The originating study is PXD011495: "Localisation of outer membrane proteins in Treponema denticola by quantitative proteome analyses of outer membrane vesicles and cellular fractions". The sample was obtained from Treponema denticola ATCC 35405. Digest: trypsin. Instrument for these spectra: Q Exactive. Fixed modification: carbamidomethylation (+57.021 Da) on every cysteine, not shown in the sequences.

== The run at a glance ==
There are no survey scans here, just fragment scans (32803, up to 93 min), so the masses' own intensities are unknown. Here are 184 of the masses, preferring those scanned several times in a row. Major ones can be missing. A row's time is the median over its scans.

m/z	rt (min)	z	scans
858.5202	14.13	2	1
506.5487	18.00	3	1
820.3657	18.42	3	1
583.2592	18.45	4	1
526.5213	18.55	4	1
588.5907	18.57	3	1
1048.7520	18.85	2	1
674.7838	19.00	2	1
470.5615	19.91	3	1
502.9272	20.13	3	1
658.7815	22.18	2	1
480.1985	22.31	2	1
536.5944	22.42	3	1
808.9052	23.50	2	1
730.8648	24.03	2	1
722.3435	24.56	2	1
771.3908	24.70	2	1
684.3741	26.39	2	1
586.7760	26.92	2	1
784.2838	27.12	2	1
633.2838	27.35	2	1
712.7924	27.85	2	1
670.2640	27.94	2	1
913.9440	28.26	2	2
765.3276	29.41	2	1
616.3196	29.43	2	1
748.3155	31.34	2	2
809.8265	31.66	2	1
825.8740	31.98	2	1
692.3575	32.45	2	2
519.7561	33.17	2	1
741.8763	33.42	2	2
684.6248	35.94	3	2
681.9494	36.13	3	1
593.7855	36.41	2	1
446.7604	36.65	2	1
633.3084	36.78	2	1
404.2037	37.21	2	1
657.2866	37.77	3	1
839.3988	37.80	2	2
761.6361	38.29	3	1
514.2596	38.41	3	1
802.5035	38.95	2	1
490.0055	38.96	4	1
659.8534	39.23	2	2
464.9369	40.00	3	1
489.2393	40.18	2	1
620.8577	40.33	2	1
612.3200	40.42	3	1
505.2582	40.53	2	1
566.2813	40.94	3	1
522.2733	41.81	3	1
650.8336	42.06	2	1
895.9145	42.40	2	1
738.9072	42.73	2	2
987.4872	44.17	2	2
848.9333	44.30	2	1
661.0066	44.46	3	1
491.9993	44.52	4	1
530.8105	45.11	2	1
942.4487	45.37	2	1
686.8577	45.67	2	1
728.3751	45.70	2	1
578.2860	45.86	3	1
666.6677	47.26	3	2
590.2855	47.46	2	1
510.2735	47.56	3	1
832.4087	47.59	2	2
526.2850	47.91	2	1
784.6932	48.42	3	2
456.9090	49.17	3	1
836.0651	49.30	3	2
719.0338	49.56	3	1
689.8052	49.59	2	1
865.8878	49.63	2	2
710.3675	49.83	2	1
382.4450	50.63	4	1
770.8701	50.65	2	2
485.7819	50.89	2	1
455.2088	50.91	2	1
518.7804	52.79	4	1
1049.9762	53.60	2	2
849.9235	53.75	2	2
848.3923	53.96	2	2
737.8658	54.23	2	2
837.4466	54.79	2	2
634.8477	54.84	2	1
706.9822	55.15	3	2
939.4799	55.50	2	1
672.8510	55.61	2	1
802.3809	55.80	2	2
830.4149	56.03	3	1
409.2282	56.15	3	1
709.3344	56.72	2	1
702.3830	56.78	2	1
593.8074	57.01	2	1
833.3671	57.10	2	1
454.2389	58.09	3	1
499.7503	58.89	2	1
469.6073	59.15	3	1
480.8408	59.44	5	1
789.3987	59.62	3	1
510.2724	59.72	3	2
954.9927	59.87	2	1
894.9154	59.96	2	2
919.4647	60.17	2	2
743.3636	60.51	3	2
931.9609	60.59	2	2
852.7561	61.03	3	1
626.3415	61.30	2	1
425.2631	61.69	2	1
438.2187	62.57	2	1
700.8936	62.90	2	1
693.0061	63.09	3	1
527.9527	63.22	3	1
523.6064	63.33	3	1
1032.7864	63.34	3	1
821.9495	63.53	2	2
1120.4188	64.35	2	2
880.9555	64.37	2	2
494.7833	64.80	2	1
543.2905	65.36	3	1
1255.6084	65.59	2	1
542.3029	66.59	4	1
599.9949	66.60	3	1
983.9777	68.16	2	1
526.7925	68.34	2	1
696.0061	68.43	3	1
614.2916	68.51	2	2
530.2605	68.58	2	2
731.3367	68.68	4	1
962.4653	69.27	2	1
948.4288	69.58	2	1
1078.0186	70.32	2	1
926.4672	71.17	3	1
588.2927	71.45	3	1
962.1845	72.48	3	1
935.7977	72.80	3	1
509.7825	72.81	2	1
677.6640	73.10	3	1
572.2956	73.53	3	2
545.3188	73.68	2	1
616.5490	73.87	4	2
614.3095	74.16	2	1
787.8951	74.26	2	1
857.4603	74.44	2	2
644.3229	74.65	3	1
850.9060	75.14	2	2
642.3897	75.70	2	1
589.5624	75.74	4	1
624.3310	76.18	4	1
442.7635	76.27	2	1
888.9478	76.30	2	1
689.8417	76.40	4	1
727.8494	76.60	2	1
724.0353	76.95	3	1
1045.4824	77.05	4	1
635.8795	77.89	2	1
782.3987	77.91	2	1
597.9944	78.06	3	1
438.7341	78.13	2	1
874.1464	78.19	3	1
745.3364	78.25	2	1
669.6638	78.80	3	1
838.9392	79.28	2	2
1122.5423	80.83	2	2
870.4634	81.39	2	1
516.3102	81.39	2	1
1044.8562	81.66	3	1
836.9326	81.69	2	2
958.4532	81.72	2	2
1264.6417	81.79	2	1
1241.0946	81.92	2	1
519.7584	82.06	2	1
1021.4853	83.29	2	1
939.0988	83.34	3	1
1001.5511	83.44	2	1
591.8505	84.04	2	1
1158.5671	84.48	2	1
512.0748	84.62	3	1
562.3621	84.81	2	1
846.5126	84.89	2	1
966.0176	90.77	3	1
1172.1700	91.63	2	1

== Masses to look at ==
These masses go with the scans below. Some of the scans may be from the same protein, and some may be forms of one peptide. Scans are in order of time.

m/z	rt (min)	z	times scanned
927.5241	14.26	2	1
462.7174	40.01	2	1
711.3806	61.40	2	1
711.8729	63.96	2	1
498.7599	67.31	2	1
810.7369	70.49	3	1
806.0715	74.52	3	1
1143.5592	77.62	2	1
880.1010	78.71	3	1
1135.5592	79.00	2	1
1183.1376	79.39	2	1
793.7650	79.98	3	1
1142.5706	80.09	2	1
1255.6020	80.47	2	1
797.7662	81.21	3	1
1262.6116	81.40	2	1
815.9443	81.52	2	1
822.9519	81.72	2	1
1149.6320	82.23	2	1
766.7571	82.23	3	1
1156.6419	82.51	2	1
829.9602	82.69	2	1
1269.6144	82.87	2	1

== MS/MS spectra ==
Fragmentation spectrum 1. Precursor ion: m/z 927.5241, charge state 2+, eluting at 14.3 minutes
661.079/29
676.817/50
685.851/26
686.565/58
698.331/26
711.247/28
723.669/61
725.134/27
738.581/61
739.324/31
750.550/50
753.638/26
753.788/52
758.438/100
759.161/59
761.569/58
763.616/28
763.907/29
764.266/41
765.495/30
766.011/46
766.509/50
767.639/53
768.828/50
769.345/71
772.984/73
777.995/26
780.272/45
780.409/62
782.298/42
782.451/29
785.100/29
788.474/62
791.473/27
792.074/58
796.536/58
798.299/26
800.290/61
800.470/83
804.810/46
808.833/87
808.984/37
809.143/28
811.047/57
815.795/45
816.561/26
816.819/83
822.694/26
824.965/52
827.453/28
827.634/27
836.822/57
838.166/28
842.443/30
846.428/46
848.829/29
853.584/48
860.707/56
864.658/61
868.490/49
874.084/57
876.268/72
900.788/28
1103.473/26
Top candidate: unknown

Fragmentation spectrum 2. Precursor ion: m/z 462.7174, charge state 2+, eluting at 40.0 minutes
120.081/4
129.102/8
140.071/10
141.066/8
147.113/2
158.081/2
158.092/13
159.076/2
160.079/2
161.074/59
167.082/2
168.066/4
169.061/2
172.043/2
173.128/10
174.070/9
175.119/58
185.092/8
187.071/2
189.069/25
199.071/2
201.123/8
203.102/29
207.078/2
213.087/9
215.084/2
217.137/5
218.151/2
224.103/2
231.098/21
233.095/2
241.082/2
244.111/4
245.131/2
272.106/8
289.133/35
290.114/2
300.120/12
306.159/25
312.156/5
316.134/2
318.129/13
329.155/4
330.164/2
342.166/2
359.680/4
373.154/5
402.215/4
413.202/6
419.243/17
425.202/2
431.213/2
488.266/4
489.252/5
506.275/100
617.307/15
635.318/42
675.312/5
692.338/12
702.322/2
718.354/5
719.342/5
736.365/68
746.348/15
Top candidate: GMTESIMR (high)
Protein: HEAT repeat domain-containing protein (TDE_2349, Q73K73)
Peak assignments:
| m/z | ion |
|---|---|
| 158.092 | y1-17 |
| 161.074 | a2 |
| 173.128 | internal-SI-28 |
| 175.119 | y1 |
| 189.069 | b2 |
| 201.123 | internal-SI |
| 203.102 | internal-TE-28 |
| 213.087 | internal-TE-18 |
| 215.084 | internal-MT-18 |
| 231.098 | internal-TE |
| 233.095 | internal-MT |
| 245.131 | y4-17^2 |
| 272.106 | b3-18 |
| 289.133 | y2-17 |
| 290.114 | b3 |
| 300.120 | internal-TES-18 |
| 306.159 | y2 |
| 312.156 | internal-ESI-18 |
| 318.129 | internal-TES |
| 330.164 | internal-ESI |
| 359.680 | y6-18^2 |
| 402.215 | y3-17 |
| 419.243 | y3 |
| 425.202 | y7-18^2 |
| 431.213 | internal-TESI |
| 488.266 | y4-18 |
| 489.252 | y4-17 |
| 506.275 | y4 |
| 617.307 | y5-18 |
| 635.318 | y5 |
| 718.354 | y6-18 |
| 719.342 | y6-17 |
| 736.365 | y6 |

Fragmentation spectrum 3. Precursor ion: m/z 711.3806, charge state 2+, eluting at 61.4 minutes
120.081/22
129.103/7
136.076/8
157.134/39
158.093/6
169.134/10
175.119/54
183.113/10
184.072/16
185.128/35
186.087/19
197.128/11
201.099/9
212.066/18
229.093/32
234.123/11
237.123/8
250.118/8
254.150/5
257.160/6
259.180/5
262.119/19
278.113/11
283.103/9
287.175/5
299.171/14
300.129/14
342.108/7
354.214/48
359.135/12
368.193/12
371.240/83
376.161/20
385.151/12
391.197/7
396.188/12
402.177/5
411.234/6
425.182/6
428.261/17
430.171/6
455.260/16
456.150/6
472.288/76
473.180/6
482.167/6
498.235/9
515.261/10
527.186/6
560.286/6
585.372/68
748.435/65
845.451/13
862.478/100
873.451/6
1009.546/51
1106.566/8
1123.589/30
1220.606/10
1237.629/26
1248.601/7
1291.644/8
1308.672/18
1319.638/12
Top candidate: IANNFNYITPVR (high)
Protein: HEAT repeat domain-containing protein (TDE_2349, Q73K73)
Peak assignments:
| m/z | ion |
|---|---|
| 120.081 | F immonium |
| 136.076 | Y immonium |
| 157.134 | a2 |
| 158.093 | y1-17 |
| 169.134 | internal-PV-28 |
| 175.119 | y1 |
| 185.128 | b2 |
| 186.087 | internal-AN |
| 197.128 | internal-PV |
| 201.099 | internal-NN-28 |
| 229.093 | internal-NN |
| 234.123 | internal-NF-28 |
| 250.118 | internal-NY-28 |
| 257.160 | y2-17 |
| 262.119 | internal-NF |
| 278.113 | internal-NY |
| 299.171 | b3 |
| 300.129 | internal-ANN |
| 354.214 | y3-17 |
| 371.240 | y3 |
| 376.161 | internal-NNF |
| 391.197 | internal-NYI |
| 396.188 | b4-17 |
| 425.182 | internal-FNY |
| 455.260 | y4-17 |
| 472.288 | y4 |
| 560.286 | b5 |
| 585.372 | y5 |
| 748.435 | y6 |
| 845.451 | y7-17 |
| 862.478 | y7 |
| 1009.546 | y8 |
| 1106.566 | y9-17 |
| 1123.589 | y9 |
| 1220.606 | y10-17 |
| 1237.629 | y10 |
| 1291.644 | y11-17 |
| 1308.672 | y11 |

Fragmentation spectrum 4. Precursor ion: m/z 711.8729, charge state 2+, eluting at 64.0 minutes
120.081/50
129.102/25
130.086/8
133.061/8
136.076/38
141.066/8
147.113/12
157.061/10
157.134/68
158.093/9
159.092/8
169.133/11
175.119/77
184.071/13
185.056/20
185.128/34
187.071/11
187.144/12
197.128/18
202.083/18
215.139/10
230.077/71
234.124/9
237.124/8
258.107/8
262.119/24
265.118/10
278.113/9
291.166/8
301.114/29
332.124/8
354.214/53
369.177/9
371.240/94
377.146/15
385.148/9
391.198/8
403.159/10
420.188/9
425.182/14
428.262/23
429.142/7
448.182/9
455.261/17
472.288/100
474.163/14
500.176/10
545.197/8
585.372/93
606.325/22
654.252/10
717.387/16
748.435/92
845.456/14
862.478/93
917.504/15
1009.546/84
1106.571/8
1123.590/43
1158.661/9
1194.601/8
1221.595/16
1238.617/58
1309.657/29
Relative to scan 3, the neutral mass is about 0.98 Da heavier. The peaks in common include scan 3's y1, y3, y4, y5, y6, y7, y8 and y9. Moved by the same mass: scan 3's y10 to 1238.617, y11 to 1309.657.
Top candidate: IAN(deam)NFNYITPVR (high)
Protein: HEAT repeat domain-containing protein (TDE_2349, Q73K73)
Peak assignments:
| m/z | ion |
|---|---|
| 120.081 | F immonium |
| 136.076 | Y immonium |
| 157.134 | a2 |
| 158.093 | y1-17 |
| 169.133 | internal-PV-28 |
| 175.119 | y1 |
| 185.128 | b2 |
| 187.071 | internal-AN(deam) |
| 187.144 | internal-IT-28 |
| 197.128 | internal-PV |
| 202.083 | internal-N(deam)N-28 |
| 215.139 | internal-IT |
| 230.077 | internal-N(deam)N |
| 234.124 | internal-NF-28 |
| 262.119 | internal-NF |
| 278.113 | internal-NY |
| 301.114 | internal-AN(deam)N |
| 354.214 | y3-17 |
| 371.240 | y3 |
| 377.146 | internal-N(deam)NF |
| 391.198 | internal-NYI |
| 425.182 | internal-FNY |
| 448.182 | internal-AN(deam)NF |
| 455.261 | y4-17 |
| 472.288 | y4 |
| 585.372 | y5 |
| 748.435 | y6 |
| 845.456 | y7-17 |
| 862.478 | y7 |
| 1009.546 | y8 |
| 1106.571 | y9-17 |
| 1123.590 | y9 |
| 1221.595 | y10-17 |
| 1238.617 | y10 |
| 1309.657 | y11 |

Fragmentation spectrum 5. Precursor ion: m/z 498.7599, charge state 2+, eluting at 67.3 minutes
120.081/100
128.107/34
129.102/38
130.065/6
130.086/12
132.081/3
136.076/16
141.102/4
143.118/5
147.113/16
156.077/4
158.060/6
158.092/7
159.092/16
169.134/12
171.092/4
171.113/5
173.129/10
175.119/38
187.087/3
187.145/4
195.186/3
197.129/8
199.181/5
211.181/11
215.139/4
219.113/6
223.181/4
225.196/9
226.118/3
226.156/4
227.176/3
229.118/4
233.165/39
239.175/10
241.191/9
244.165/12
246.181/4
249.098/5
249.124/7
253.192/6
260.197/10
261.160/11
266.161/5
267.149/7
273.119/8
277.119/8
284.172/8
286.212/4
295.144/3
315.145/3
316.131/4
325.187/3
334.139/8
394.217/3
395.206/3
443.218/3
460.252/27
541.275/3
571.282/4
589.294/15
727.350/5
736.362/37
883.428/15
Top candidate: IFFEGLDR (high)
Protein: Immunity protein 12 domain-containing protein (TDE_0530, Q73QB3)
Peak assignments:
| m/z | ion |
|---|---|
| 120.081 | F immonium |
| 143.118 | internal-GL-28 |
| 158.092 | y1-17 |
| 171.113 | internal-GL |
| 175.119 | y1 |
| 229.118 | internal-LD |
| 233.165 | a2 |
| 249.124 | internal-FE-28 |
| 261.160 | b2 |
| 267.149 | internal-FF-28 |
| 273.119 | y2-17 |
| 277.119 | internal-FE |
| 295.144 | internal-FF |
| 316.131 | internal-FEG-18 |
| 334.139 | internal-FEG |
| 460.252 | y4 |
| 571.282 | y5-18 |
| 589.294 | y5 |
| 736.362 | y6 |
| 883.428 | y7 |

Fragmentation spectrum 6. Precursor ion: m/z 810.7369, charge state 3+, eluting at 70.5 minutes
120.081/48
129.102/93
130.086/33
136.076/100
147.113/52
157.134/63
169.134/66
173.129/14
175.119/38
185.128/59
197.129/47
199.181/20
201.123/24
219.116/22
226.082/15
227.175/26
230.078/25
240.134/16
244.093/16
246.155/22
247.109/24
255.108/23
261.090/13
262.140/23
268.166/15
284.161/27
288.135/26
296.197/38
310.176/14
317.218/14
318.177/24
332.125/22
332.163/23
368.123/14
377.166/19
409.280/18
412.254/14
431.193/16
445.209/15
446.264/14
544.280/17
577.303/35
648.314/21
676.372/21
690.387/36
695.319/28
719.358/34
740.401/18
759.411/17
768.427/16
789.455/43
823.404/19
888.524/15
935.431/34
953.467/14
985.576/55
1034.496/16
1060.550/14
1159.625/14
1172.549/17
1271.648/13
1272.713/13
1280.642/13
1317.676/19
Top candidate: KSLM(ox)TVM(ox)YTDNEPVVIMEAVK (high)
Protein: HEAT repeat domain-containing protein (TDE_2349, Q73K73)
Peak assignments:
| m/z | ion |
|---|---|
| 129.102 | y1-18 |
| 130.086 | y1-17 |
| 136.076 | Y immonium |
| 147.113 | y1 |
| 296.197 | internal-PVV |
| 317.218 | y3 |
| 409.280 | internal-PVVI |
| 412.254 | b4-64 |
| 431.193 | internal-MEAV |
| 445.209 | internal-IMEA |
| 446.264 | y4 |
| 577.303 | b5 |
| 676.372 | b6 |
| 690.387 | y6 |
| 759.411 | b7-64 |
| 789.455 | y7 |
| 823.404 | b7 |
| 888.524 | y8 |
| 985.576 | y9 |

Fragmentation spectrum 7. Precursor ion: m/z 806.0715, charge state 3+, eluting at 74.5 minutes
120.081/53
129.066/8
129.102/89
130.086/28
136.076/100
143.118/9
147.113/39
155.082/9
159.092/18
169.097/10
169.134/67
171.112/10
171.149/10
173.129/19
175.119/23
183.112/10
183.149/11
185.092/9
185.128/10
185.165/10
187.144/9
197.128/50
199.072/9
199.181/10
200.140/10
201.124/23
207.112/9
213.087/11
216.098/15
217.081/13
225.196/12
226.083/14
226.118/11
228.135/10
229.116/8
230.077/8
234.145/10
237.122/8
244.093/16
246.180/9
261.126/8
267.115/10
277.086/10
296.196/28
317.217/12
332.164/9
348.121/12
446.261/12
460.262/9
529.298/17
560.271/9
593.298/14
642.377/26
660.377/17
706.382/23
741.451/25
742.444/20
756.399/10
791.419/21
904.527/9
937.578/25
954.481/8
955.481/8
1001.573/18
Top candidate: KSLMTVMYTDNEPVVIM(ox)EAVK isolated at M+2 (medium) or KSLMTVMYTDN(deam)EPVVIM(ox)EAVK isolated at M+1 (very low)
Either deamidation, or the instrument picked a heavier isotope.
Protein: HEAT repeat domain-containing protein (TDE_2349, Q73K73)
Peak assignments under the best match:
| m/z | ion |
|---|---|
| 129.102 | y1-18 |
| 130.086 | y1-17 |
| 136.076 | Y immonium |
| 147.113 | y1 |
| 246.180 | y2 |
| 296.196 | internal-PVV |
| 317.217 | y3 |
| 332.164 | internal-SLM |
| 348.121 | internal-M(ox)EA |
| 446.261 | y4 |
| 460.262 | b4 |
| 529.298 | y5-64 |
| 593.298 | y5 |
| 660.377 | b6 |
| 706.382 | y6 |
| 741.451 | y7-64 |
| 791.419 | b7 |
| 904.527 | y8 |
| 937.578 | y9-64 |
| 954.481 | b8 |
| 955.481 | b8 13C |
| 1001.573 | y9 |

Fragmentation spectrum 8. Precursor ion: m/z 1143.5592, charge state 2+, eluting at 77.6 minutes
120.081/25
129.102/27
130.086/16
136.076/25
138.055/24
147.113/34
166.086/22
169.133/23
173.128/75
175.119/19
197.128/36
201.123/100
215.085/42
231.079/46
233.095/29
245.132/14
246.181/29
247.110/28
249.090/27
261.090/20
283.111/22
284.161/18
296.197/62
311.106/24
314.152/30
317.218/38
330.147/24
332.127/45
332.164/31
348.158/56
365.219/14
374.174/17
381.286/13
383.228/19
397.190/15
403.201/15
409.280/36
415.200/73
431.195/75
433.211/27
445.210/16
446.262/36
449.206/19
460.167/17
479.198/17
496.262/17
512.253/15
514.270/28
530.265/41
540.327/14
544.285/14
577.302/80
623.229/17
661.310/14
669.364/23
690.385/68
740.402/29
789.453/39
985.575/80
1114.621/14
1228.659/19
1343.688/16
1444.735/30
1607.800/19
Relative to scan 6, the neutral mass is about 144.09 Da lighter. The peaks in common include that scan's y1, y3, y4, y6, y7 and y9. Shifted by that mass: that scan's b5 to 433.211 (b4 here).
Top candidate: SLMTVM(ox)YTDNEPVVIMEAVK (low) or SLM(ox)TVMYTDNEPVVIMEAVK (low)
Positional isomers that this scan does not fully resolve.
Protein: HEAT repeat domain-containing protein (TDE_2349, Q73K73)
Peak assignments under the best match:
| m/z | ion |
|---|---|
| 129.102 | y1-18 |
| 130.086 | y1-17 |
| 136.076 | Y immonium |
| 147.113 | y1 |
| 169.133 | internal-PV-28 |
| 173.128 | a2 |
| 197.128 | internal-PV |
| 201.123 | b2 |
| 215.085 | internal-MT-18 |
| 233.095 | internal-MT |
| 245.132 | internal-LM |
| 246.181 | y2 |
| 247.110 | internal-VM(ox) |
| 261.090 | internal-ME |
| 283.111 | internal-M(ox)Y-28 |
| 296.197 | internal-PVV |
| 311.106 | internal-M(ox)Y |
| 314.152 | b3-18 |
| 317.218 | y3 |
| 330.147 | internal-TVM(ox)-18 |
| 332.127 | internal-MEA |
| 332.164 | b3 |
| 348.158 | internal-TVM(ox) |
| 374.174 | internal-IME |
| 409.280 | internal-PVVI |
| 415.200 | b4-18 |
| 431.195 | internal-MEAV |
| 433.211 | b4 |
| 445.210 | internal-IMEA |
| 446.262 | y4 |
| 460.167 | internal-TDNE |
| 479.198 | internal-MTVM(ox) |
| 514.270 | b5-18 |
| 577.302 | y5 |
| 661.310 | b6-18 |
| 669.364 | internal-PVVIME |
| 690.385 | y6 |
| 789.453 | y7 |
| 985.575 | y9 |
| 1114.621 | y10 |
| 1228.659 | y11 |
| 1343.688 | y12 |
| 1444.735 | y13 |
| 1607.800 | y14 |

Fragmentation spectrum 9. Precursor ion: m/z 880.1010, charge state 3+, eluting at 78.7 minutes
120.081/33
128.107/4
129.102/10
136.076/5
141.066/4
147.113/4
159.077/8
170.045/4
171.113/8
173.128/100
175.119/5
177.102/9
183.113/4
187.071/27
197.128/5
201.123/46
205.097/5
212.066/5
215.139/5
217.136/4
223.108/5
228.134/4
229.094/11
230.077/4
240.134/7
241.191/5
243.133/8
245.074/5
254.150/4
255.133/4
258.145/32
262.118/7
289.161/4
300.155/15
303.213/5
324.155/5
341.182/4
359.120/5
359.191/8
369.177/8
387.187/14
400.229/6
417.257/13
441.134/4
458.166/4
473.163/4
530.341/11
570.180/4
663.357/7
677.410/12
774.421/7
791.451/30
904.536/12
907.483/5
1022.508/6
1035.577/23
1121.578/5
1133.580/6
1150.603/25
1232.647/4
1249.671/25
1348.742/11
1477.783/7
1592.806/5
Top candidate: SLGELGFNNNDEVVDMINFINRK (high)
Protein: HEAT repeat domain-containing protein (TDE_2349, Q73K73)
Peak assignments:
| m/z | ion |
|---|---|
| 120.081 | F immonium |
| 129.102 | y1-18 |
| 147.113 | y1 |
| 159.077 | internal-GE-28 |
| 171.113 | internal-LG |
| 173.128 | a2 |
| 177.102 | internal-GF-28 |
| 183.113 | b2-18 |
| 187.071 | internal-GE |
| 201.123 | b2 |
| 205.097 | internal-GF |
| 215.139 | internal-EL-28 |
| 228.134 | internal-IN |
| 229.094 | internal-NN |
| 230.077 | internal-ND |
| 240.134 | b3-18 |
| 243.133 | internal-EL |
| 245.074 | internal-DE |
| 258.145 | b3 |
| 262.118 | internal-FN |
| 300.155 | internal-LGE |
| 303.213 | y2 |
| 359.120 | internal-NDE |
| 359.191 | a4 |
| 369.177 | b4-18 |
| 387.187 | b4 |
| 400.229 | y3-17 |
| 417.257 | y3 |
| 458.166 | internal-NNND |
| 473.163 | internal-NNDE |
| 530.341 | y4 |
| 677.410 | y5 |
| 774.421 | y6-17 |
| 791.451 | y6 |
| 904.536 | y7 |
| 1035.577 | y8 |
| 1133.580 | y9-17 |
| 1150.603 | y9 |
| 1232.647 | y10-17 |
| 1249.671 | y10 |
| 1348.742 | y11 |
| 1477.783 | y12 |
| 1592.806 | y13 |

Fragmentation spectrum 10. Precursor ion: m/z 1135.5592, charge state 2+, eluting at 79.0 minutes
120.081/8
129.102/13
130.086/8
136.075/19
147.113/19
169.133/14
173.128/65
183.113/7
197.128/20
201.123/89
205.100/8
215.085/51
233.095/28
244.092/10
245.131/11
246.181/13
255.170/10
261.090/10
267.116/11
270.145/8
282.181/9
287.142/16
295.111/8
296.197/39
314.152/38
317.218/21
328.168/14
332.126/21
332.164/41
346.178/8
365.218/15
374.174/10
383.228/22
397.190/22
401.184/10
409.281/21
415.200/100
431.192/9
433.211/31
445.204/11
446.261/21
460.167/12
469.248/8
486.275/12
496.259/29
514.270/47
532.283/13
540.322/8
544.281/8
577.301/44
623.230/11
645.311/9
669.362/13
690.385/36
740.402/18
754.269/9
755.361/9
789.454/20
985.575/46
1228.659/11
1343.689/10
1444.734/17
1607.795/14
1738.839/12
Relative to scan 6, the neutral mass is about 160.09 Da lighter. Recurring here: that scan's y1, y3, y4, y6, y7 and y9.
Top candidate: SLMTVMYTDNEPVVIMEAVK (high)
Protein: HEAT repeat domain-containing protein (TDE_2349, Q73K73)
Peak assignments:
| m/z | ion |
|---|---|
| 129.102 | y1-18 |
| 130.086 | y1-17 |
| 136.075 | Y immonium |
| 147.113 | y1 |
| 169.133 | internal-PV-28 |
| 173.128 | a2 |
| 183.113 | b2-18 |
| 197.128 | internal-PV |
| 201.123 | b2 |
| 205.100 | internal-MT-28 |
| 215.085 | internal-MT-18 |
| 233.095 | internal-MT |
| 244.092 | internal-NE |
| 245.131 | internal-LM |
| 246.181 | y2 |
| 261.090 | internal-ME |
| 267.116 | internal-MY-28 |
| 295.111 | internal-MY |
| 296.197 | internal-PVV |
| 314.152 | b3-18 |
| 317.218 | y3 |
| 328.168 | internal-LMT-18 |
| 332.126 | internal-MEA |
| 332.164 | b3 |
| 346.178 | internal-LMT |
| 374.174 | internal-IME |
| 409.281 | internal-PVVI |
| 415.200 | b4-18 |
| 431.192 | internal-MEAV |
| 433.211 | b4 |
| 446.261 | y4 |
| 460.167 | internal-TDNE |
| 514.270 | b5-18 |
| 532.283 | b5 |
| 540.322 | internal-PVVIM |
| 577.301 | y5 |
| 645.311 | b6-18 |
| 669.362 | internal-PVVIME |
| 690.385 | y6 |
| 789.454 | y7 |
| 985.575 | y9 |
| 1228.659 | y11 |
| 1343.689 | y12 |
| 1444.734 | y13 |
| 1607.795 | y14 |
| 1738.839 | y15 |

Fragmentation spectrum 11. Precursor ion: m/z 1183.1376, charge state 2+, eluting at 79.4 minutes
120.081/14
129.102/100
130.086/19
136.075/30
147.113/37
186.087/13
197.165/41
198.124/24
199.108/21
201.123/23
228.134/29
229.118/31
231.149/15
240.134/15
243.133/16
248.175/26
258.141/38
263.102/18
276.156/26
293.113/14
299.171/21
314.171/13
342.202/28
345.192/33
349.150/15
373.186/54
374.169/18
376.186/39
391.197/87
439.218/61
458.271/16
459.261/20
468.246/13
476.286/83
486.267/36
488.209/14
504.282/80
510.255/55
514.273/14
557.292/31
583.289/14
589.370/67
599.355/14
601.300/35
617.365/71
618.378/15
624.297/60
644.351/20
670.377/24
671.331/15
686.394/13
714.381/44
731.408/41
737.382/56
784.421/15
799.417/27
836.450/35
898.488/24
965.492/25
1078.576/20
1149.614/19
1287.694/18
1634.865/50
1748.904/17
Top candidate: KFDIINPTSSLALEVLNAYEK (high)
Protein: HEAT repeat domain-containing protein (TDE_2349, Q73K73)
Peak assignments:
| m/z | ion |
|---|---|
| 120.081 | F immonium |
| 129.102 | y1-18 |
| 130.086 | y1-17 |
| 136.075 | Y immonium |
| 147.113 | y1 |
| 186.087 | internal-NA |
| 199.108 | internal-PT |
| 201.123 | internal-SL |
| 228.134 | internal-IN |
| 229.118 | internal-DI |
| 243.133 | internal-LE |
| 248.175 | a2 |
| 258.141 | y2-18 |
| 263.102 | internal-FD |
| 276.156 | y2 |
| 293.113 | internal-YE |
| 299.171 | internal-LNA |
| 314.171 | internal-ALE |
| 342.202 | internal-DII |
| 349.150 | internal-NAY |
| 373.186 | b3-18 |
| 374.169 | b3-17 |
| 376.186 | internal-FDI |
| 391.197 | b3 |
| 439.218 | y3 |
| 476.286 | a4 |
| 486.267 | b4-18 |
| 504.282 | b4 |
| 510.255 | y4 |
| 557.292 | internal-PTSSLA |
| 589.370 | a5 |
| 599.355 | b5-18 |
| 617.365 | b5 |
| 624.297 | y5 |
| 644.351 | b12^2 |
| 714.381 | b6-17 |
| 731.408 | b6 |
| 737.382 | y6 |
| 836.450 | y7 |
| 965.492 | y8 |
| 1078.576 | y9 |
| 1149.614 | y10 |
| 1287.694 | b12 |
| 1634.865 | y15 |
| 1748.904 | y16 |

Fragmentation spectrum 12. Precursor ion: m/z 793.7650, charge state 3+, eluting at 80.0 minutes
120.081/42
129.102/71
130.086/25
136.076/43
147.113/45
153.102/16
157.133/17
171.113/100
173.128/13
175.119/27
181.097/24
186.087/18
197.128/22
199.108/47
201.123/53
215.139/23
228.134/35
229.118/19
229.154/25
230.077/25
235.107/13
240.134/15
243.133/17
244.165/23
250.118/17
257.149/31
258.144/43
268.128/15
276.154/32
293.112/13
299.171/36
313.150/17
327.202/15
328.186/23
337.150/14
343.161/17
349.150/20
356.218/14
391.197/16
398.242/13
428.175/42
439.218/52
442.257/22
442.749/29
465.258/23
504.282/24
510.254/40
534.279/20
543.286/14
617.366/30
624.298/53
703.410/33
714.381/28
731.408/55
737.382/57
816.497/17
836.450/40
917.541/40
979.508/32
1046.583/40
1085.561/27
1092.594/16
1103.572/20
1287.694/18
Against scan 11, the neutral mass is about 14.01 Da heavier. Recurring here: scan 11's b12, y1, y2, y3, y4, y5, y6 and y7. Moved by the same mass: that scan's y8 to 979.508, y9 to 1092.594.
Top candidate: KFDIINPTSSLALE(me)VLNAYEK (fairly high)
Protein: HEAT repeat domain-containing protein (TDE_2349, Q73K73)
Peak assignments:
| m/z | ion |
|---|---|
| 120.081 | F immonium |
| 129.102 | y1-18 |
| 130.086 | y1-17 |
| 136.076 | Y immonium |
| 147.113 | y1 |
| 171.113 | internal-PT-28 |
| 173.128 | internal-SL-28 |
| 181.097 | internal-PT-18 |
| 186.087 | internal-NA |
| 199.108 | internal-PT |
| 201.123 | internal-SL |
| 215.139 | internal-E(me)V-28 |
| 228.134 | internal-IN |
| 229.118 | internal-DI |
| 229.154 | internal-LE(me)-28 |
| 235.107 | internal-AY |
| 243.133 | internal-E(me)V |
| 257.149 | internal-LE(me) |
| 258.144 | y2-18 |
| 276.154 | y2 |
| 293.112 | internal-YE |
| 299.171 | internal-LNA |
| 313.150 | internal-NPT |
| 327.202 | internal-VLN |
| 328.186 | internal-ALE(me) |
| 349.150 | internal-NAY |
| 356.218 | internal-LE(me)V |
| 391.197 | b3 |
| 398.242 | internal-VLNA |
| 439.218 | y3 |
| 465.258 | b8^2 |
| 504.282 | b4 |
| 510.254 | y4 |
| 543.286 | b10-18^2 |
| 617.366 | b5 |
| 624.298 | y5 |
| 703.410 | a6 |
| 714.381 | b6-17 |
| 731.408 | b6 |
| 737.382 | y6 |
| 836.450 | y7 |
| 979.508 | y8 |
| 1085.561 | b10-18 |
| 1092.594 | y9 |
| 1103.572 | b10 |
| 1287.694 | b12 |

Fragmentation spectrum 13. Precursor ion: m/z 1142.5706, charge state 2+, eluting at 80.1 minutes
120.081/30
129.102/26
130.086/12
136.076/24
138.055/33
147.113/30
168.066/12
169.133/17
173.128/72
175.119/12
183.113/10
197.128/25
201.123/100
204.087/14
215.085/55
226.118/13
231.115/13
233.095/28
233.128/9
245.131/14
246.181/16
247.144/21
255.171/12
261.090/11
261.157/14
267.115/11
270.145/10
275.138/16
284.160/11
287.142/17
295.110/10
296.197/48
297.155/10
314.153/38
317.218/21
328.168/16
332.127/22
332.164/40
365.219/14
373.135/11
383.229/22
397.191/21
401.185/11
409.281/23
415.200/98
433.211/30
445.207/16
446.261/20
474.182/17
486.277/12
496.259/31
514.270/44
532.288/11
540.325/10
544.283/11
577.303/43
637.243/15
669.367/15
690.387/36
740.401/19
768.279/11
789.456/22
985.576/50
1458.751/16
Compared with scan 10, the neutral mass is about 14.02 Da heavier. Recurring here: that scan's y1, y2, y3, y4, y5, y6, y7 and y9. Moved by the same mass: that scan's y13 to 1458.751.
Top candidate: SLMTVMYTDNE(me)PVVIMEAVK (medium) or SLMTVMYTD(me)NEPVVIMEAVK (very low)
Positional isomers that this scan does not fully resolve.
Protein: HEAT repeat domain-containing protein (TDE_2349, Q73K73)
Peak assignments under the best match:
| m/z | ion |
|---|---|
| 129.102 | y1-18 |
| 130.086 | y1-17 |
| 136.076 | Y immonium |
| 147.113 | y1 |
| 169.133 | internal-PV-28 |
| 173.128 | a2 |
| 183.113 | b2-18 |
| 197.128 | internal-PV |
| 201.123 | b2 |
| 215.085 | internal-MT-18 |
| 231.115 | internal-VM |
| 233.095 | internal-MT |
| 245.131 | internal-LM |
| 246.181 | y2 |
| 261.090 | internal-ME |
| 267.115 | internal-MY-28 |
| 295.110 | internal-MY |
| 296.197 | internal-PVV |
| 314.153 | b3-18 |
| 317.218 | y3 |
| 332.127 | internal-MEA |
| 332.164 | b3 |
| 373.135 | internal-DNE(me) |
| 409.281 | internal-PVVI |
| 415.200 | b4-18 |
| 433.211 | b4 |
| 446.261 | y4 |
| 474.182 | internal-TDNE(me) |
| 514.270 | b5-18 |
| 540.325 | internal-PVVIM |
| 577.303 | y5 |
| 669.367 | internal-PVVIME |
| 690.387 | y6 |
| 789.456 | y7 |
| 985.576 | y9 |
| 1458.751 | y13 |

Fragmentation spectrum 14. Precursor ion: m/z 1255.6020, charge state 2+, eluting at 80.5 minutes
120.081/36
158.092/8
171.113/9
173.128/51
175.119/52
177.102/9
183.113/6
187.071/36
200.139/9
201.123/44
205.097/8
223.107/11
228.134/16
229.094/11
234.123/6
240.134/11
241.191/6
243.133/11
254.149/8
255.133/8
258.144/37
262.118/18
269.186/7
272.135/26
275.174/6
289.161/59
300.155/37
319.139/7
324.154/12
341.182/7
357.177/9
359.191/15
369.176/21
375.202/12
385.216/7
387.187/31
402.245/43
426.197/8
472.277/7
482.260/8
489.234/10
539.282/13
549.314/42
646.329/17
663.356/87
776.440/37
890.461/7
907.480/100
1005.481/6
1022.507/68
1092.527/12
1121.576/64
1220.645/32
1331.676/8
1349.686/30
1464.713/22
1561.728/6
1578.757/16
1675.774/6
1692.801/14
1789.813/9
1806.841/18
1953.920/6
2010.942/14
Against scan 9, the neutral mass is about 128.09 Da lighter. Recurring here: that scan's b2, b3 and b4. Shifted by that mass: that scan's y2 to 175.119 (y1 here), y3 to 289.161 (y2 here), y4 to 402.245 (y3 here), y5 to 549.314 (y4 here), y6 to 663.356 (y5 here).
Top candidate: SLGELGFNNNDEVVDMINFINR (high)
Protein: HEAT repeat domain-containing protein (TDE_2349, Q73K73)
Peak assignments:
| m/z | ion |
|---|---|
| 120.081 | F immonium |
| 158.092 | y1-17 |
| 171.113 | internal-LG |
| 173.128 | a2 |
| 175.119 | y1 |
| 177.102 | internal-GF-28 |
| 183.113 | b2-18 |
| 187.071 | internal-GE |
| 200.139 | internal-IN-28 |
| 201.123 | b2 |
| 205.097 | internal-GF |
| 228.134 | internal-IN |
| 229.094 | internal-NN |
| 234.123 | internal-FN-28 |
| 240.134 | b3-18 |
| 243.133 | internal-EL |
| 258.144 | b3 |
| 262.118 | internal-FN |
| 272.135 | y2-17 |
| 289.161 | y2 |
| 300.155 | internal-LGE |
| 319.139 | internal-GFN |
| 357.177 | internal-GELG |
| 359.191 | a4 |
| 369.176 | b4-18 |
| 375.202 | internal-INF |
| 385.216 | y3-17 |
| 387.187 | b4 |
| 402.245 | y3 |
| 482.260 | b5-18 |
| 539.282 | b6-18 |
| 549.314 | y4 |
| 646.329 | y5-17 |
| 663.356 | y5 |
| 776.440 | y6 |
| 890.461 | y7-17 |
| 907.480 | y7 |
| 1005.481 | y8-17 |
| 1022.507 | y8 |
| 1121.576 | y9 |
| 1220.645 | y10 |
| 1331.676 | y11-18 |
| 1349.686 | y11 |
| 1464.713 | y12 |
| 1561.728 | y13-17 |
| 1578.757 | y13 |
| 1675.774 | y14-17 |
| 1692.801 | y14 |
| 1789.813 | y15-17 |
| 1806.841 | y15 |
| 1953.920 | y16 |
| 2010.942 | y17 |

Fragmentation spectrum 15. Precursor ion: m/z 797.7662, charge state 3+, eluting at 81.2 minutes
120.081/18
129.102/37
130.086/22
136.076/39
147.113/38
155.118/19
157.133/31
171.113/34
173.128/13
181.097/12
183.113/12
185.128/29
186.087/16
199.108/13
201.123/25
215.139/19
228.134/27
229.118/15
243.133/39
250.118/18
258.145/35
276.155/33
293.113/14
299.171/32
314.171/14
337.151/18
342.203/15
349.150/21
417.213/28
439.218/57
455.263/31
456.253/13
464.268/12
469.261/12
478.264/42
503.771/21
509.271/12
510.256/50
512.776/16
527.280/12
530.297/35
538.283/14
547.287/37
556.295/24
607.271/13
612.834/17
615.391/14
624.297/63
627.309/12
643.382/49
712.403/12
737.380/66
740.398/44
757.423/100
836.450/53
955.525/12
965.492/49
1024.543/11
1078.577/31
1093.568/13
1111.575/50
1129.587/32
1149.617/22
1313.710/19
Compared with scan 11, this peptide measures about 26.02 Da heavier. Shared peaks include that scan's y3, y4, y5, y6, y7, y8, y9 and y10. Shifted by that mass: that scan's b3 to 417.213, b4 to 530.297, b5 to 643.382, b6 to 757.423, b12 to 1313.710.
Top candidate: (+26)-KFDIINPTSSLALEVLNAYEK (fairly high)
Protein: HEAT repeat domain-containing protein (TDE_2349, Q73K73)
Peak assignments:
| m/z | ion |
|---|---|
| 120.081 | F immonium |
| 129.102 | y1-18 |
| 130.086 | y1-17 |
| 136.076 | Y immonium |
| 147.113 | y1 |
| 155.118 | b1 |
| 157.133 | internal-LA-28 |
| 171.113 | internal-PT-28 |
| 173.128 | internal-SL-28 |
| 181.097 | internal-PT-18 |
| 183.113 | internal-SL-18 |
| 185.128 | internal-LA |
| 186.087 | internal-NA |
| 199.108 | internal-PT |
| 201.123 | internal-SL |
| 215.139 | internal-LE-28 |
| 228.134 | internal-IN |
| 229.118 | internal-DI |
| 243.133 | internal-LE |
| 258.145 | y2-18 |
| 276.155 | y2 |
| 293.113 | internal-YE |
| 299.171 | internal-LNA |
| 314.171 | internal-ALE |
| 342.203 | internal-DII |
| 349.150 | internal-NAY |
| 417.213 | b3 |
| 439.218 | y3 |
| 469.261 | b8-18^2 |
| 478.264 | b8^2 |
| 510.256 | y4 |
| 512.776 | b9-18^2 |
| 530.297 | b4 |
| 556.295 | b10-18^2 |
| 607.271 | y5-17 |
| 612.834 | b11-18^2 |
| 624.297 | y5 |
| 643.382 | b5 |
| 737.380 | y6 |
| 740.398 | b6-17 |
| 757.423 | b6 |
| 836.450 | y7 |
| 955.525 | b8 |
| 965.492 | y8 |
| 1024.543 | b9-18 |
| 1078.577 | y9 |
| 1111.575 | b10-18 |
| 1129.587 | b10 |
| 1149.617 | y10 |
| 1313.710 | b12 |

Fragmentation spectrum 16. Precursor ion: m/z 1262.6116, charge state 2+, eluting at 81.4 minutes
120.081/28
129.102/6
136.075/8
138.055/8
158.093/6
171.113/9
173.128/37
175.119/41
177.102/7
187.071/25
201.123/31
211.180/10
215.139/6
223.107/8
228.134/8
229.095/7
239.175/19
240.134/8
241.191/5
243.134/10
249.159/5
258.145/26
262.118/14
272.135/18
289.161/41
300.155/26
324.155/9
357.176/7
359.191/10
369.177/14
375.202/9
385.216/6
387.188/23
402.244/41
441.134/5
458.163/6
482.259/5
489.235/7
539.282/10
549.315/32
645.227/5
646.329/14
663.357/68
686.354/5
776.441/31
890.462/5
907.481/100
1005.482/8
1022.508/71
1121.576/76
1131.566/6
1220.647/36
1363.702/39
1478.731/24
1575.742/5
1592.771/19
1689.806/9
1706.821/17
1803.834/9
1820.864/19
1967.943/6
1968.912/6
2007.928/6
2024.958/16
Relative to scan 14, the neutral mass is about 14.02 Da heavier. The peaks in common include scan 14's y3, y4, y5, y6, y7, y8, y9 and y10. Shifted by that mass: that scan's y11 to 1363.702, y12 to 1478.731, y13 to 1592.771, y14 to 1706.821, y15 to 1820.864.
Top candidate: SLGELGFNNNDE(me)VVDMINFINR (fairly high)
Protein: HEAT repeat domain-containing protein (TDE_2349, Q73K73)
Peak assignments:
| m/z | ion |
|---|---|
| 120.081 | F immonium |
| 158.093 | y1-17 |
| 171.113 | internal-LG |
| 173.128 | a2 |
| 175.119 | y1 |
| 187.071 | internal-GE |
| 201.123 | b2 |
| 215.139 | internal-EL-28 |
| 228.134 | internal-IN |
| 229.095 | internal-NN |
| 240.134 | b3-18 |
| 243.134 | internal-EL |
| 258.145 | b3 |
| 262.118 | internal-FN |
| 272.135 | y2-17 |
| 289.161 | y2 |
| 300.155 | internal-LGE |
| 357.176 | internal-GELG |
| 359.191 | a4 |
| 369.177 | b4-18 |
| 375.202 | internal-INF |
| 385.216 | y3-17 |
| 387.188 | b4 |
| 402.244 | y3 |
| 458.163 | internal-NNND |
| 482.259 | b5-18 |
| 539.282 | b6-18 |
| 549.315 | y4 |
| 646.329 | y5-17 |
| 663.357 | y5 |
| 686.354 | b7-18 |
| 776.441 | y6 |
| 890.462 | y7-17 |
| 907.481 | y7 |
| 1005.482 | y8-17 |
| 1022.508 | y8 |
| 1121.576 | y9 |
| 1220.647 | y10 |
| 1363.702 | y11 |
| 1478.731 | y12 |
| 1575.742 | y13-17 |
| 1592.771 | y13 |
| 1706.821 | y14 |
| 1803.834 | y15-17 |
| 1820.864 | y15 |
| 1967.943 | y16 |
| 2007.928 | y17-17 |
| 2024.958 | y17 |

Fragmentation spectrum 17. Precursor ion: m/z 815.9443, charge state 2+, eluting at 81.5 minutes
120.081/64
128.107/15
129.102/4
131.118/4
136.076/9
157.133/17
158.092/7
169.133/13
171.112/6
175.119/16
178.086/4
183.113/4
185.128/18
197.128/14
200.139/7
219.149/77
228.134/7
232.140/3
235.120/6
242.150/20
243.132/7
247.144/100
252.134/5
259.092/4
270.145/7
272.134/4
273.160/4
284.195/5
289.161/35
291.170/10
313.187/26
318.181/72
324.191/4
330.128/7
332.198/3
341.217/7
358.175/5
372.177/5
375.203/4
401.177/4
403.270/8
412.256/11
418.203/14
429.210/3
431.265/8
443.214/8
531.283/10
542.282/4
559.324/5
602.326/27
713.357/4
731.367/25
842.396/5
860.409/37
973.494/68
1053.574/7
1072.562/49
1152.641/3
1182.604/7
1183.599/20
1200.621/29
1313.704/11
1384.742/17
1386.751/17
Top candidate: FVALQVIEEAIEGGR (high)
Protein: HEAT repeat domain-containing protein (TDE_2349, Q73K73)
Peak assignments:
| m/z | ion |
|---|---|
| 120.081 | F immonium |
| 157.133 | internal-AL-28 |
| 158.092 | y1-17 |
| 171.112 | internal-VA |
| 175.119 | y1 |
| 185.128 | internal-AL |
| 200.139 | internal-QV-28 |
| 219.149 | a2 |
| 228.134 | internal-QV |
| 232.140 | y2 |
| 242.150 | internal-LQ |
| 243.132 | internal-IE |
| 247.144 | b2 |
| 259.092 | internal-EE |
| 272.134 | y3-17 |
| 284.195 | internal-VAL |
| 289.161 | y3 |
| 313.187 | internal-ALQ |
| 318.181 | b3 |
| 330.128 | internal-EEA |
| 341.217 | internal-LQV |
| 372.177 | internal-IEE |
| 401.177 | y4-17 |
| 403.270 | a4 |
| 412.256 | internal-VALQ |
| 418.203 | y4 |
| 431.265 | b4 |
| 443.214 | internal-IEEA |
| 531.283 | y5 |
| 559.324 | b5 |
| 602.326 | y6 |
| 713.357 | y7-18 |
| 731.367 | y7 |
| 842.396 | y8-18 |
| 860.409 | y8 |
| 973.494 | y9 |
| 1072.562 | y10 |
| 1182.604 | y11-18 |
| 1183.599 | y11-17 |
| 1200.621 | y11 |
| 1313.704 | y12 |
| 1384.742 | y13 |

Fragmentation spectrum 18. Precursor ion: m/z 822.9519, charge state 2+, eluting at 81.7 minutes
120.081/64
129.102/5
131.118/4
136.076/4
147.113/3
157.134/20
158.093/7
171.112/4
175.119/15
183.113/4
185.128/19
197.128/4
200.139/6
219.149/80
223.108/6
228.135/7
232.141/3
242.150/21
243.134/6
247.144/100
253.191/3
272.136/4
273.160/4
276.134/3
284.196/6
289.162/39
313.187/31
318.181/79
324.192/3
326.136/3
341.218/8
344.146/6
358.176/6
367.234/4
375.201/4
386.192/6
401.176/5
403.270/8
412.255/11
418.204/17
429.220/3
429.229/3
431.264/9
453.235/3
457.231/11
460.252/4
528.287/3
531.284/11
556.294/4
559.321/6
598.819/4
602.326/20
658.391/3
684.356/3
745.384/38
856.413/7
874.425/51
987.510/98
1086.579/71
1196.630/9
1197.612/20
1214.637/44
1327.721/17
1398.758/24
Compared with scan 17, this peptide measures about 14.02 Da heavier. Shared peaks include scan 17's b4, b5, y1, y2, y3, y4, y5 and y6. Shifted by that mass: scan 17's y7 to 745.384, y8 to 874.425, y9 to 987.510, y10 to 1086.579, y11 to 1214.637.
Top candidate: FVALQVIEE(me)AIEGGR (fairly high)
Protein: HEAT repeat domain-containing protein (TDE_2349, Q73K73)
Peak assignments:
| m/z | ion |
|---|---|
| 120.081 | F immonium |
| 157.134 | internal-AL-28 |
| 158.093 | y1-17 |
| 171.112 | internal-VA |
| 175.119 | y1 |
| 185.128 | internal-AL |
| 200.139 | internal-QV-28 |
| 219.149 | a2 |
| 228.135 | internal-QV |
| 232.141 | y2 |
| 242.150 | internal-LQ |
| 243.134 | internal-IE |
| 247.144 | b2 |
| 272.136 | y3-17 |
| 284.196 | internal-VAL |
| 289.162 | y3 |
| 313.187 | internal-ALQ |
| 318.181 | b3 |
| 326.136 | internal-EE(me)A-18 |
| 341.218 | internal-LQV |
| 344.146 | internal-EE(me)A |
| 386.192 | internal-IEE(me) |
| 401.176 | y4-17 |
| 403.270 | a4 |
| 412.255 | internal-VALQ |
| 418.204 | y4 |
| 431.264 | b4 |
| 457.231 | internal-IEE(me)A |
| 531.284 | y5 |
| 559.321 | b5 |
| 598.819 | y11-18^2 |
| 602.326 | y6 |
| 658.391 | b6 |
| 745.384 | y7 |
| 856.413 | y8-18 |
| 874.425 | y8 |
| 987.510 | y9 |
| 1086.579 | y10 |
| 1196.630 | y11-18 |
| 1197.612 | y11-17 |
| 1214.637 | y11 |
| 1327.721 | y12 |
| 1398.758 | y13 |

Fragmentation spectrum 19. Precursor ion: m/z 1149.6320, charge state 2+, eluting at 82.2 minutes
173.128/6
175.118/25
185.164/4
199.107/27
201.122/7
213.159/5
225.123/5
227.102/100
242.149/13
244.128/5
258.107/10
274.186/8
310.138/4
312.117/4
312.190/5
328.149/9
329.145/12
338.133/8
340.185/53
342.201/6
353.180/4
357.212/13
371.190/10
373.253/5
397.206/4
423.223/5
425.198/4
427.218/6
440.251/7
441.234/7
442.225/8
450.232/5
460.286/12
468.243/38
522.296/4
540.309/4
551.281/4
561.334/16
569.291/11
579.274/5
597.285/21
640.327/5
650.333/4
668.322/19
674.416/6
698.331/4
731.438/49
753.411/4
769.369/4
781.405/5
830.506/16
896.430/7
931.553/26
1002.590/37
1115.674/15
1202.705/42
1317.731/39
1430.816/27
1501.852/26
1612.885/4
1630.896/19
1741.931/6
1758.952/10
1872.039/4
Top candidate: VTPELQEALDSLATVGLTSVVR (high)
Protein: HEAT repeat domain-containing protein (TDE_2349, Q73K73)
Peak assignments:
| m/z | ion |
|---|---|
| 173.128 | a2 |
| 175.118 | y1 |
| 199.107 | internal-TP |
| 201.122 | b2 |
| 227.102 | internal-PE |
| 242.149 | internal-LQ |
| 258.107 | internal-QE |
| 274.186 | y2 |
| 310.138 | internal-TPE-18 |
| 328.149 | internal-TPE |
| 329.145 | internal-QEA |
| 340.185 | internal-PEL |
| 353.180 | internal-ELQ-18 |
| 371.190 | internal-ELQ |
| 373.253 | y3 |
| 427.218 | b4 |
| 441.234 | internal-TPEL |
| 442.225 | internal-LQEA |
| 460.286 | y4 |
| 468.243 | internal-PELQ |
| 561.334 | y5 |
| 597.285 | internal-PELQE |
| 668.322 | internal-PELQEA |
| 674.416 | y6 |
| 731.438 | y7 |
| 830.506 | y8 |
| 931.553 | y9 |
| 1002.590 | y10 |
| 1115.674 | y11 |
| 1202.705 | y12 |
| 1317.731 | y13 |
| 1430.816 | y14 |
| 1501.852 | y15 |
| 1612.885 | y16-18 |
| 1630.896 | y16 |
| 1741.931 | y17-17 |
| 1758.952 | y17 |
| 1872.039 | y18 |

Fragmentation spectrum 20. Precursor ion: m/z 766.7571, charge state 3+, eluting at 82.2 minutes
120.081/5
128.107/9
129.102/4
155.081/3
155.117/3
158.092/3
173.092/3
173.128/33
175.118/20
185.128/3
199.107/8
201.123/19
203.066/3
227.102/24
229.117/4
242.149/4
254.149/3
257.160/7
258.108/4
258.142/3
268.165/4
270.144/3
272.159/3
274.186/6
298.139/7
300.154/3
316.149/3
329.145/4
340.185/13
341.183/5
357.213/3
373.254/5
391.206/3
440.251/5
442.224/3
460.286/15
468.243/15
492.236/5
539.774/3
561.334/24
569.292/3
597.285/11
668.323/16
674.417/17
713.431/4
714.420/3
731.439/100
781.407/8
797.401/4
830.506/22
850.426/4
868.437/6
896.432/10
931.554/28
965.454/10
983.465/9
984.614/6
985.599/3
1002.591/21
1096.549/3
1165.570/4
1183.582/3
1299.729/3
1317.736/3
The same neutral mass as scan 19, at another charge and at about the same time. Recurring here: scan 19's y4, y5, y6, y7, y8, y9, y10 and y13.
Top candidate: VTPELQEALDSLATVGLTSVVR (high)
Protein: HEAT repeat domain-containing protein (TDE_2349, Q73K73)
Peak assignments:
| m/z | ion |
|---|---|
| 155.081 | internal-AT-18 |
| 158.092 | y1-17 |
| 173.092 | internal-AT |
| 173.128 | a2 |
| 175.118 | y1 |
| 185.128 | internal-AL |
| 199.107 | internal-TP |
| 201.123 | b2 |
| 203.066 | internal-DS |
| 227.102 | internal-PE |
| 229.117 | internal-LD |
| 242.149 | internal-LQ |
| 254.149 | internal-SLA-18 |
| 257.160 | y2-17 |
| 258.108 | internal-QE |
| 258.142 | internal-TVG |
| 272.159 | internal-SLA |
| 274.186 | y2 |
| 298.139 | internal-LDS-18 |
| 300.154 | internal-ALD |
| 316.149 | internal-LDS |
| 329.145 | internal-QEA |
| 340.185 | internal-PEL |
| 373.254 | y3 |
| 460.286 | y4 |
| 468.243 | internal-PELQ |
| 561.334 | y5 |
| 597.285 | internal-PELQE |
| 668.323 | internal-PELQEA |
| 674.417 | y6 |
| 713.431 | y7-18 |
| 731.439 | y7 |
| 797.401 | b7 |
| 830.506 | y8 |
| 850.426 | b8-18 |
| 868.437 | b8 |
| 931.554 | y9 |
| 1002.591 | y10 |
| 1096.549 | b10 |
| 1165.570 | b11-18 |
| 1183.582 | b11 |
| 1299.729 | y13-18 |
| 1317.736 | y13 |

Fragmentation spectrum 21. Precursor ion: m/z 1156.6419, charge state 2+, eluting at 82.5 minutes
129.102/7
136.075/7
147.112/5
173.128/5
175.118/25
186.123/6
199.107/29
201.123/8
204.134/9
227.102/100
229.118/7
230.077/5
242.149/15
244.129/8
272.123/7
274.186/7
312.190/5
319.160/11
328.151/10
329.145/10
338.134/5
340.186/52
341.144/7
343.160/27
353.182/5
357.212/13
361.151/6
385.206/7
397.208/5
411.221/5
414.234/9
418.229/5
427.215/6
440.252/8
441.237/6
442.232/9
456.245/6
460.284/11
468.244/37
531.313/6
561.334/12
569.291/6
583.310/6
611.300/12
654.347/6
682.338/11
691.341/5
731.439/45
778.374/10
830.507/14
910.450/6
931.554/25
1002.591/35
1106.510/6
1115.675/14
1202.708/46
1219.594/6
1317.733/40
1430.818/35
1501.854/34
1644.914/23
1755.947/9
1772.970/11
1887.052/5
Relative to scan 20, the neutral mass is about 14.02 Da heavier. Shared peaks include scan 20's y2, y4, y5, y7, y8, y9, y10 and y13.
Top candidate: VTPELQE(me)ALDSLATVGLTSVVR (fairly high)
Protein: HEAT repeat domain-containing protein (TDE_2349, Q73K73)
Peak assignments:
| m/z | ion |
|---|---|
| 173.128 | a2 |
| 175.118 | y1 |
| 199.107 | internal-TP |
| 201.123 | b2 |
| 227.102 | internal-PE |
| 229.118 | internal-LD |
| 242.149 | internal-LQ |
| 244.129 | internal-QE(me)-28 |
| 272.123 | internal-QE(me) |
| 274.186 | y2 |
| 328.151 | internal-TPE |
| 340.186 | internal-PEL |
| 343.160 | internal-QE(me)A |
| 385.206 | internal-LQE(me) |
| 427.215 | b4 |
| 456.245 | internal-LQE(me)A |
| 460.284 | y4 |
| 468.244 | internal-PELQ |
| 561.334 | y5 |
| 611.300 | internal-PELQE(me) |
| 682.338 | internal-PELQE(me)A |
| 731.439 | y7 |
| 830.507 | y8 |
| 931.554 | y9 |
| 1002.591 | y10 |
| 1115.675 | y11 |
| 1202.708 | y12 |
| 1317.733 | y13 |
| 1430.818 | y14 |
| 1501.854 | y15 |
| 1644.914 | y16 |
| 1755.947 | y17-17 |
| 1772.970 | y17 |

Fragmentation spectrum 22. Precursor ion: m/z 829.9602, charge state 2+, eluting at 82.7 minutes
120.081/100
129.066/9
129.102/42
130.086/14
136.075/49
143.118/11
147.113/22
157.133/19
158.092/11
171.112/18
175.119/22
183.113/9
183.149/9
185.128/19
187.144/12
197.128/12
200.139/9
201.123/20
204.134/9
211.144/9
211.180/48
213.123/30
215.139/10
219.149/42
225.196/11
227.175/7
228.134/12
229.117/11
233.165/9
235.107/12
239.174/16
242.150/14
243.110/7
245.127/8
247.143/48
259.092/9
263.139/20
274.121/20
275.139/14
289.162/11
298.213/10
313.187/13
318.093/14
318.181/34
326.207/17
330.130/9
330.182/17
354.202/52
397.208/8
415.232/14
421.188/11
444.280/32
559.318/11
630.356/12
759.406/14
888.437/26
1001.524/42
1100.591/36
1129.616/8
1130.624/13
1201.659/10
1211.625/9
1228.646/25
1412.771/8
Top candidate: no confident match

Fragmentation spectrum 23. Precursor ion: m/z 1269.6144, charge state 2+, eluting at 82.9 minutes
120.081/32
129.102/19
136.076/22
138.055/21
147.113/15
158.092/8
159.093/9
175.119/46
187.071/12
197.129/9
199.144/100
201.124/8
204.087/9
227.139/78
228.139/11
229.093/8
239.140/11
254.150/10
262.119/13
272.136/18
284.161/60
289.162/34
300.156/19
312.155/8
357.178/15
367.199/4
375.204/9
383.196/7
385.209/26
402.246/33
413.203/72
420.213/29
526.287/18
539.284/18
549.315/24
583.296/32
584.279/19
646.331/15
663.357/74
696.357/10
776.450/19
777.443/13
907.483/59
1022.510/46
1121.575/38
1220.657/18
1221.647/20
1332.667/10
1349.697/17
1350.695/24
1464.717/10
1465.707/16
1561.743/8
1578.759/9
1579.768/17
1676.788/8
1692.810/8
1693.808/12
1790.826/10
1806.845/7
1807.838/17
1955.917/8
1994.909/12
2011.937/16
Top candidate: unknown

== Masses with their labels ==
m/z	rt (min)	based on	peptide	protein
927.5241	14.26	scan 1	unlabelled	-
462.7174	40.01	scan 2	GMTESIMR	HEAT repeat domain-containing protein (Q73K73)
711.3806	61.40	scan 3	IANNFNYITPVR	HEAT repeat domain-containing protein (Q73K73)
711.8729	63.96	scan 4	IAN(deam)NFNYITPVR	HEAT repeat domain-containing protein (Q73K73)
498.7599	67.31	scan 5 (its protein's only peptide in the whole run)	IFFEGLDR	Immunity protein 12 domain-containing protein (Q73QB3) (rests on one peptide)
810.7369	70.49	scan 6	KSLM(ox)TVM(ox)YTDNEPVVIMEAVK	HEAT repeat domain-containing protein (Q73K73)
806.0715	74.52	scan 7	KSLMTVMYTDNEPVVIM(ox)EAVK isolated at M+2 (uncertain)	HEAT repeat domain-containing protein (Q73K73)
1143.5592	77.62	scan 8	SLMTVM(ox)YTDNEPVVIMEAVK (site uncertain)	HEAT repeat domain-containing protein (Q73K73)
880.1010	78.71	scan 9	SLGELGFNNNDEVVDMINFINRK	HEAT repeat domain-containing protein (Q73K73)
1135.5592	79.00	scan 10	SLMTVMYTDNEPVVIMEAVK	HEAT repeat domain-containing protein (Q73K73)
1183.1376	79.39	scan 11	KFDIINPTSSLALEVLNAYEK	HEAT repeat domain-containing protein (Q73K73)
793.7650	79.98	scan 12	KFDIINPTSSLALE(me)VLNAYEK	HEAT repeat domain-containing protein (Q73K73)
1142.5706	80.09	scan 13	SLMTVMYTDNE(me)PVVIMEAVK (site uncertain)	HEAT repeat domain-containing protein (Q73K73)
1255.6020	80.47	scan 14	SLGELGFNNNDEVVDMINFINR	HEAT repeat domain-containing protein (Q73K73)
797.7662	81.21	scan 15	(+26)-KFDIINPTSSLALEVLNAYEK	HEAT repeat domain-containing protein (Q73K73)
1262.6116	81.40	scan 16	SLGELGFNNNDE(me)VVDMINFINR	HEAT repeat domain-containing protein (Q73K73)
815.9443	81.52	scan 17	FVALQVIEEAIEGGR	HEAT repeat domain-containing protein (Q73K73)
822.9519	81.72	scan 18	FVALQVIEE(me)AIEGGR	HEAT repeat domain-containing protein (Q73K73)
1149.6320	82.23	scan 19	VTPELQEALDSLATVGLTSVVR	HEAT repeat domain-containing protein (Q73K73)
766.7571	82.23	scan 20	VTPELQEALDSLATVGLTSVVR	HEAT repeat domain-containing protein (Q73K73)
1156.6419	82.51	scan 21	VTPELQE(me)ALDSLATVGLTSVVR	HEAT repeat domain-containing protein (Q73K73)
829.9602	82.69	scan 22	unlabelled	-
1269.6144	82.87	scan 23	unlabelled	-

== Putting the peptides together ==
- Scans 2, 3, 4, 6, 7, 8, 9, 10, 11, 12, 13, 14, 15, 16, 17, 18, 19, 20 and 21: 9 peptides of HEAT repeat domain-containing protein (TDE_2349, Q73K73). These scans cover residues 59-95, 125-188 and 198-217 of its 234 residues.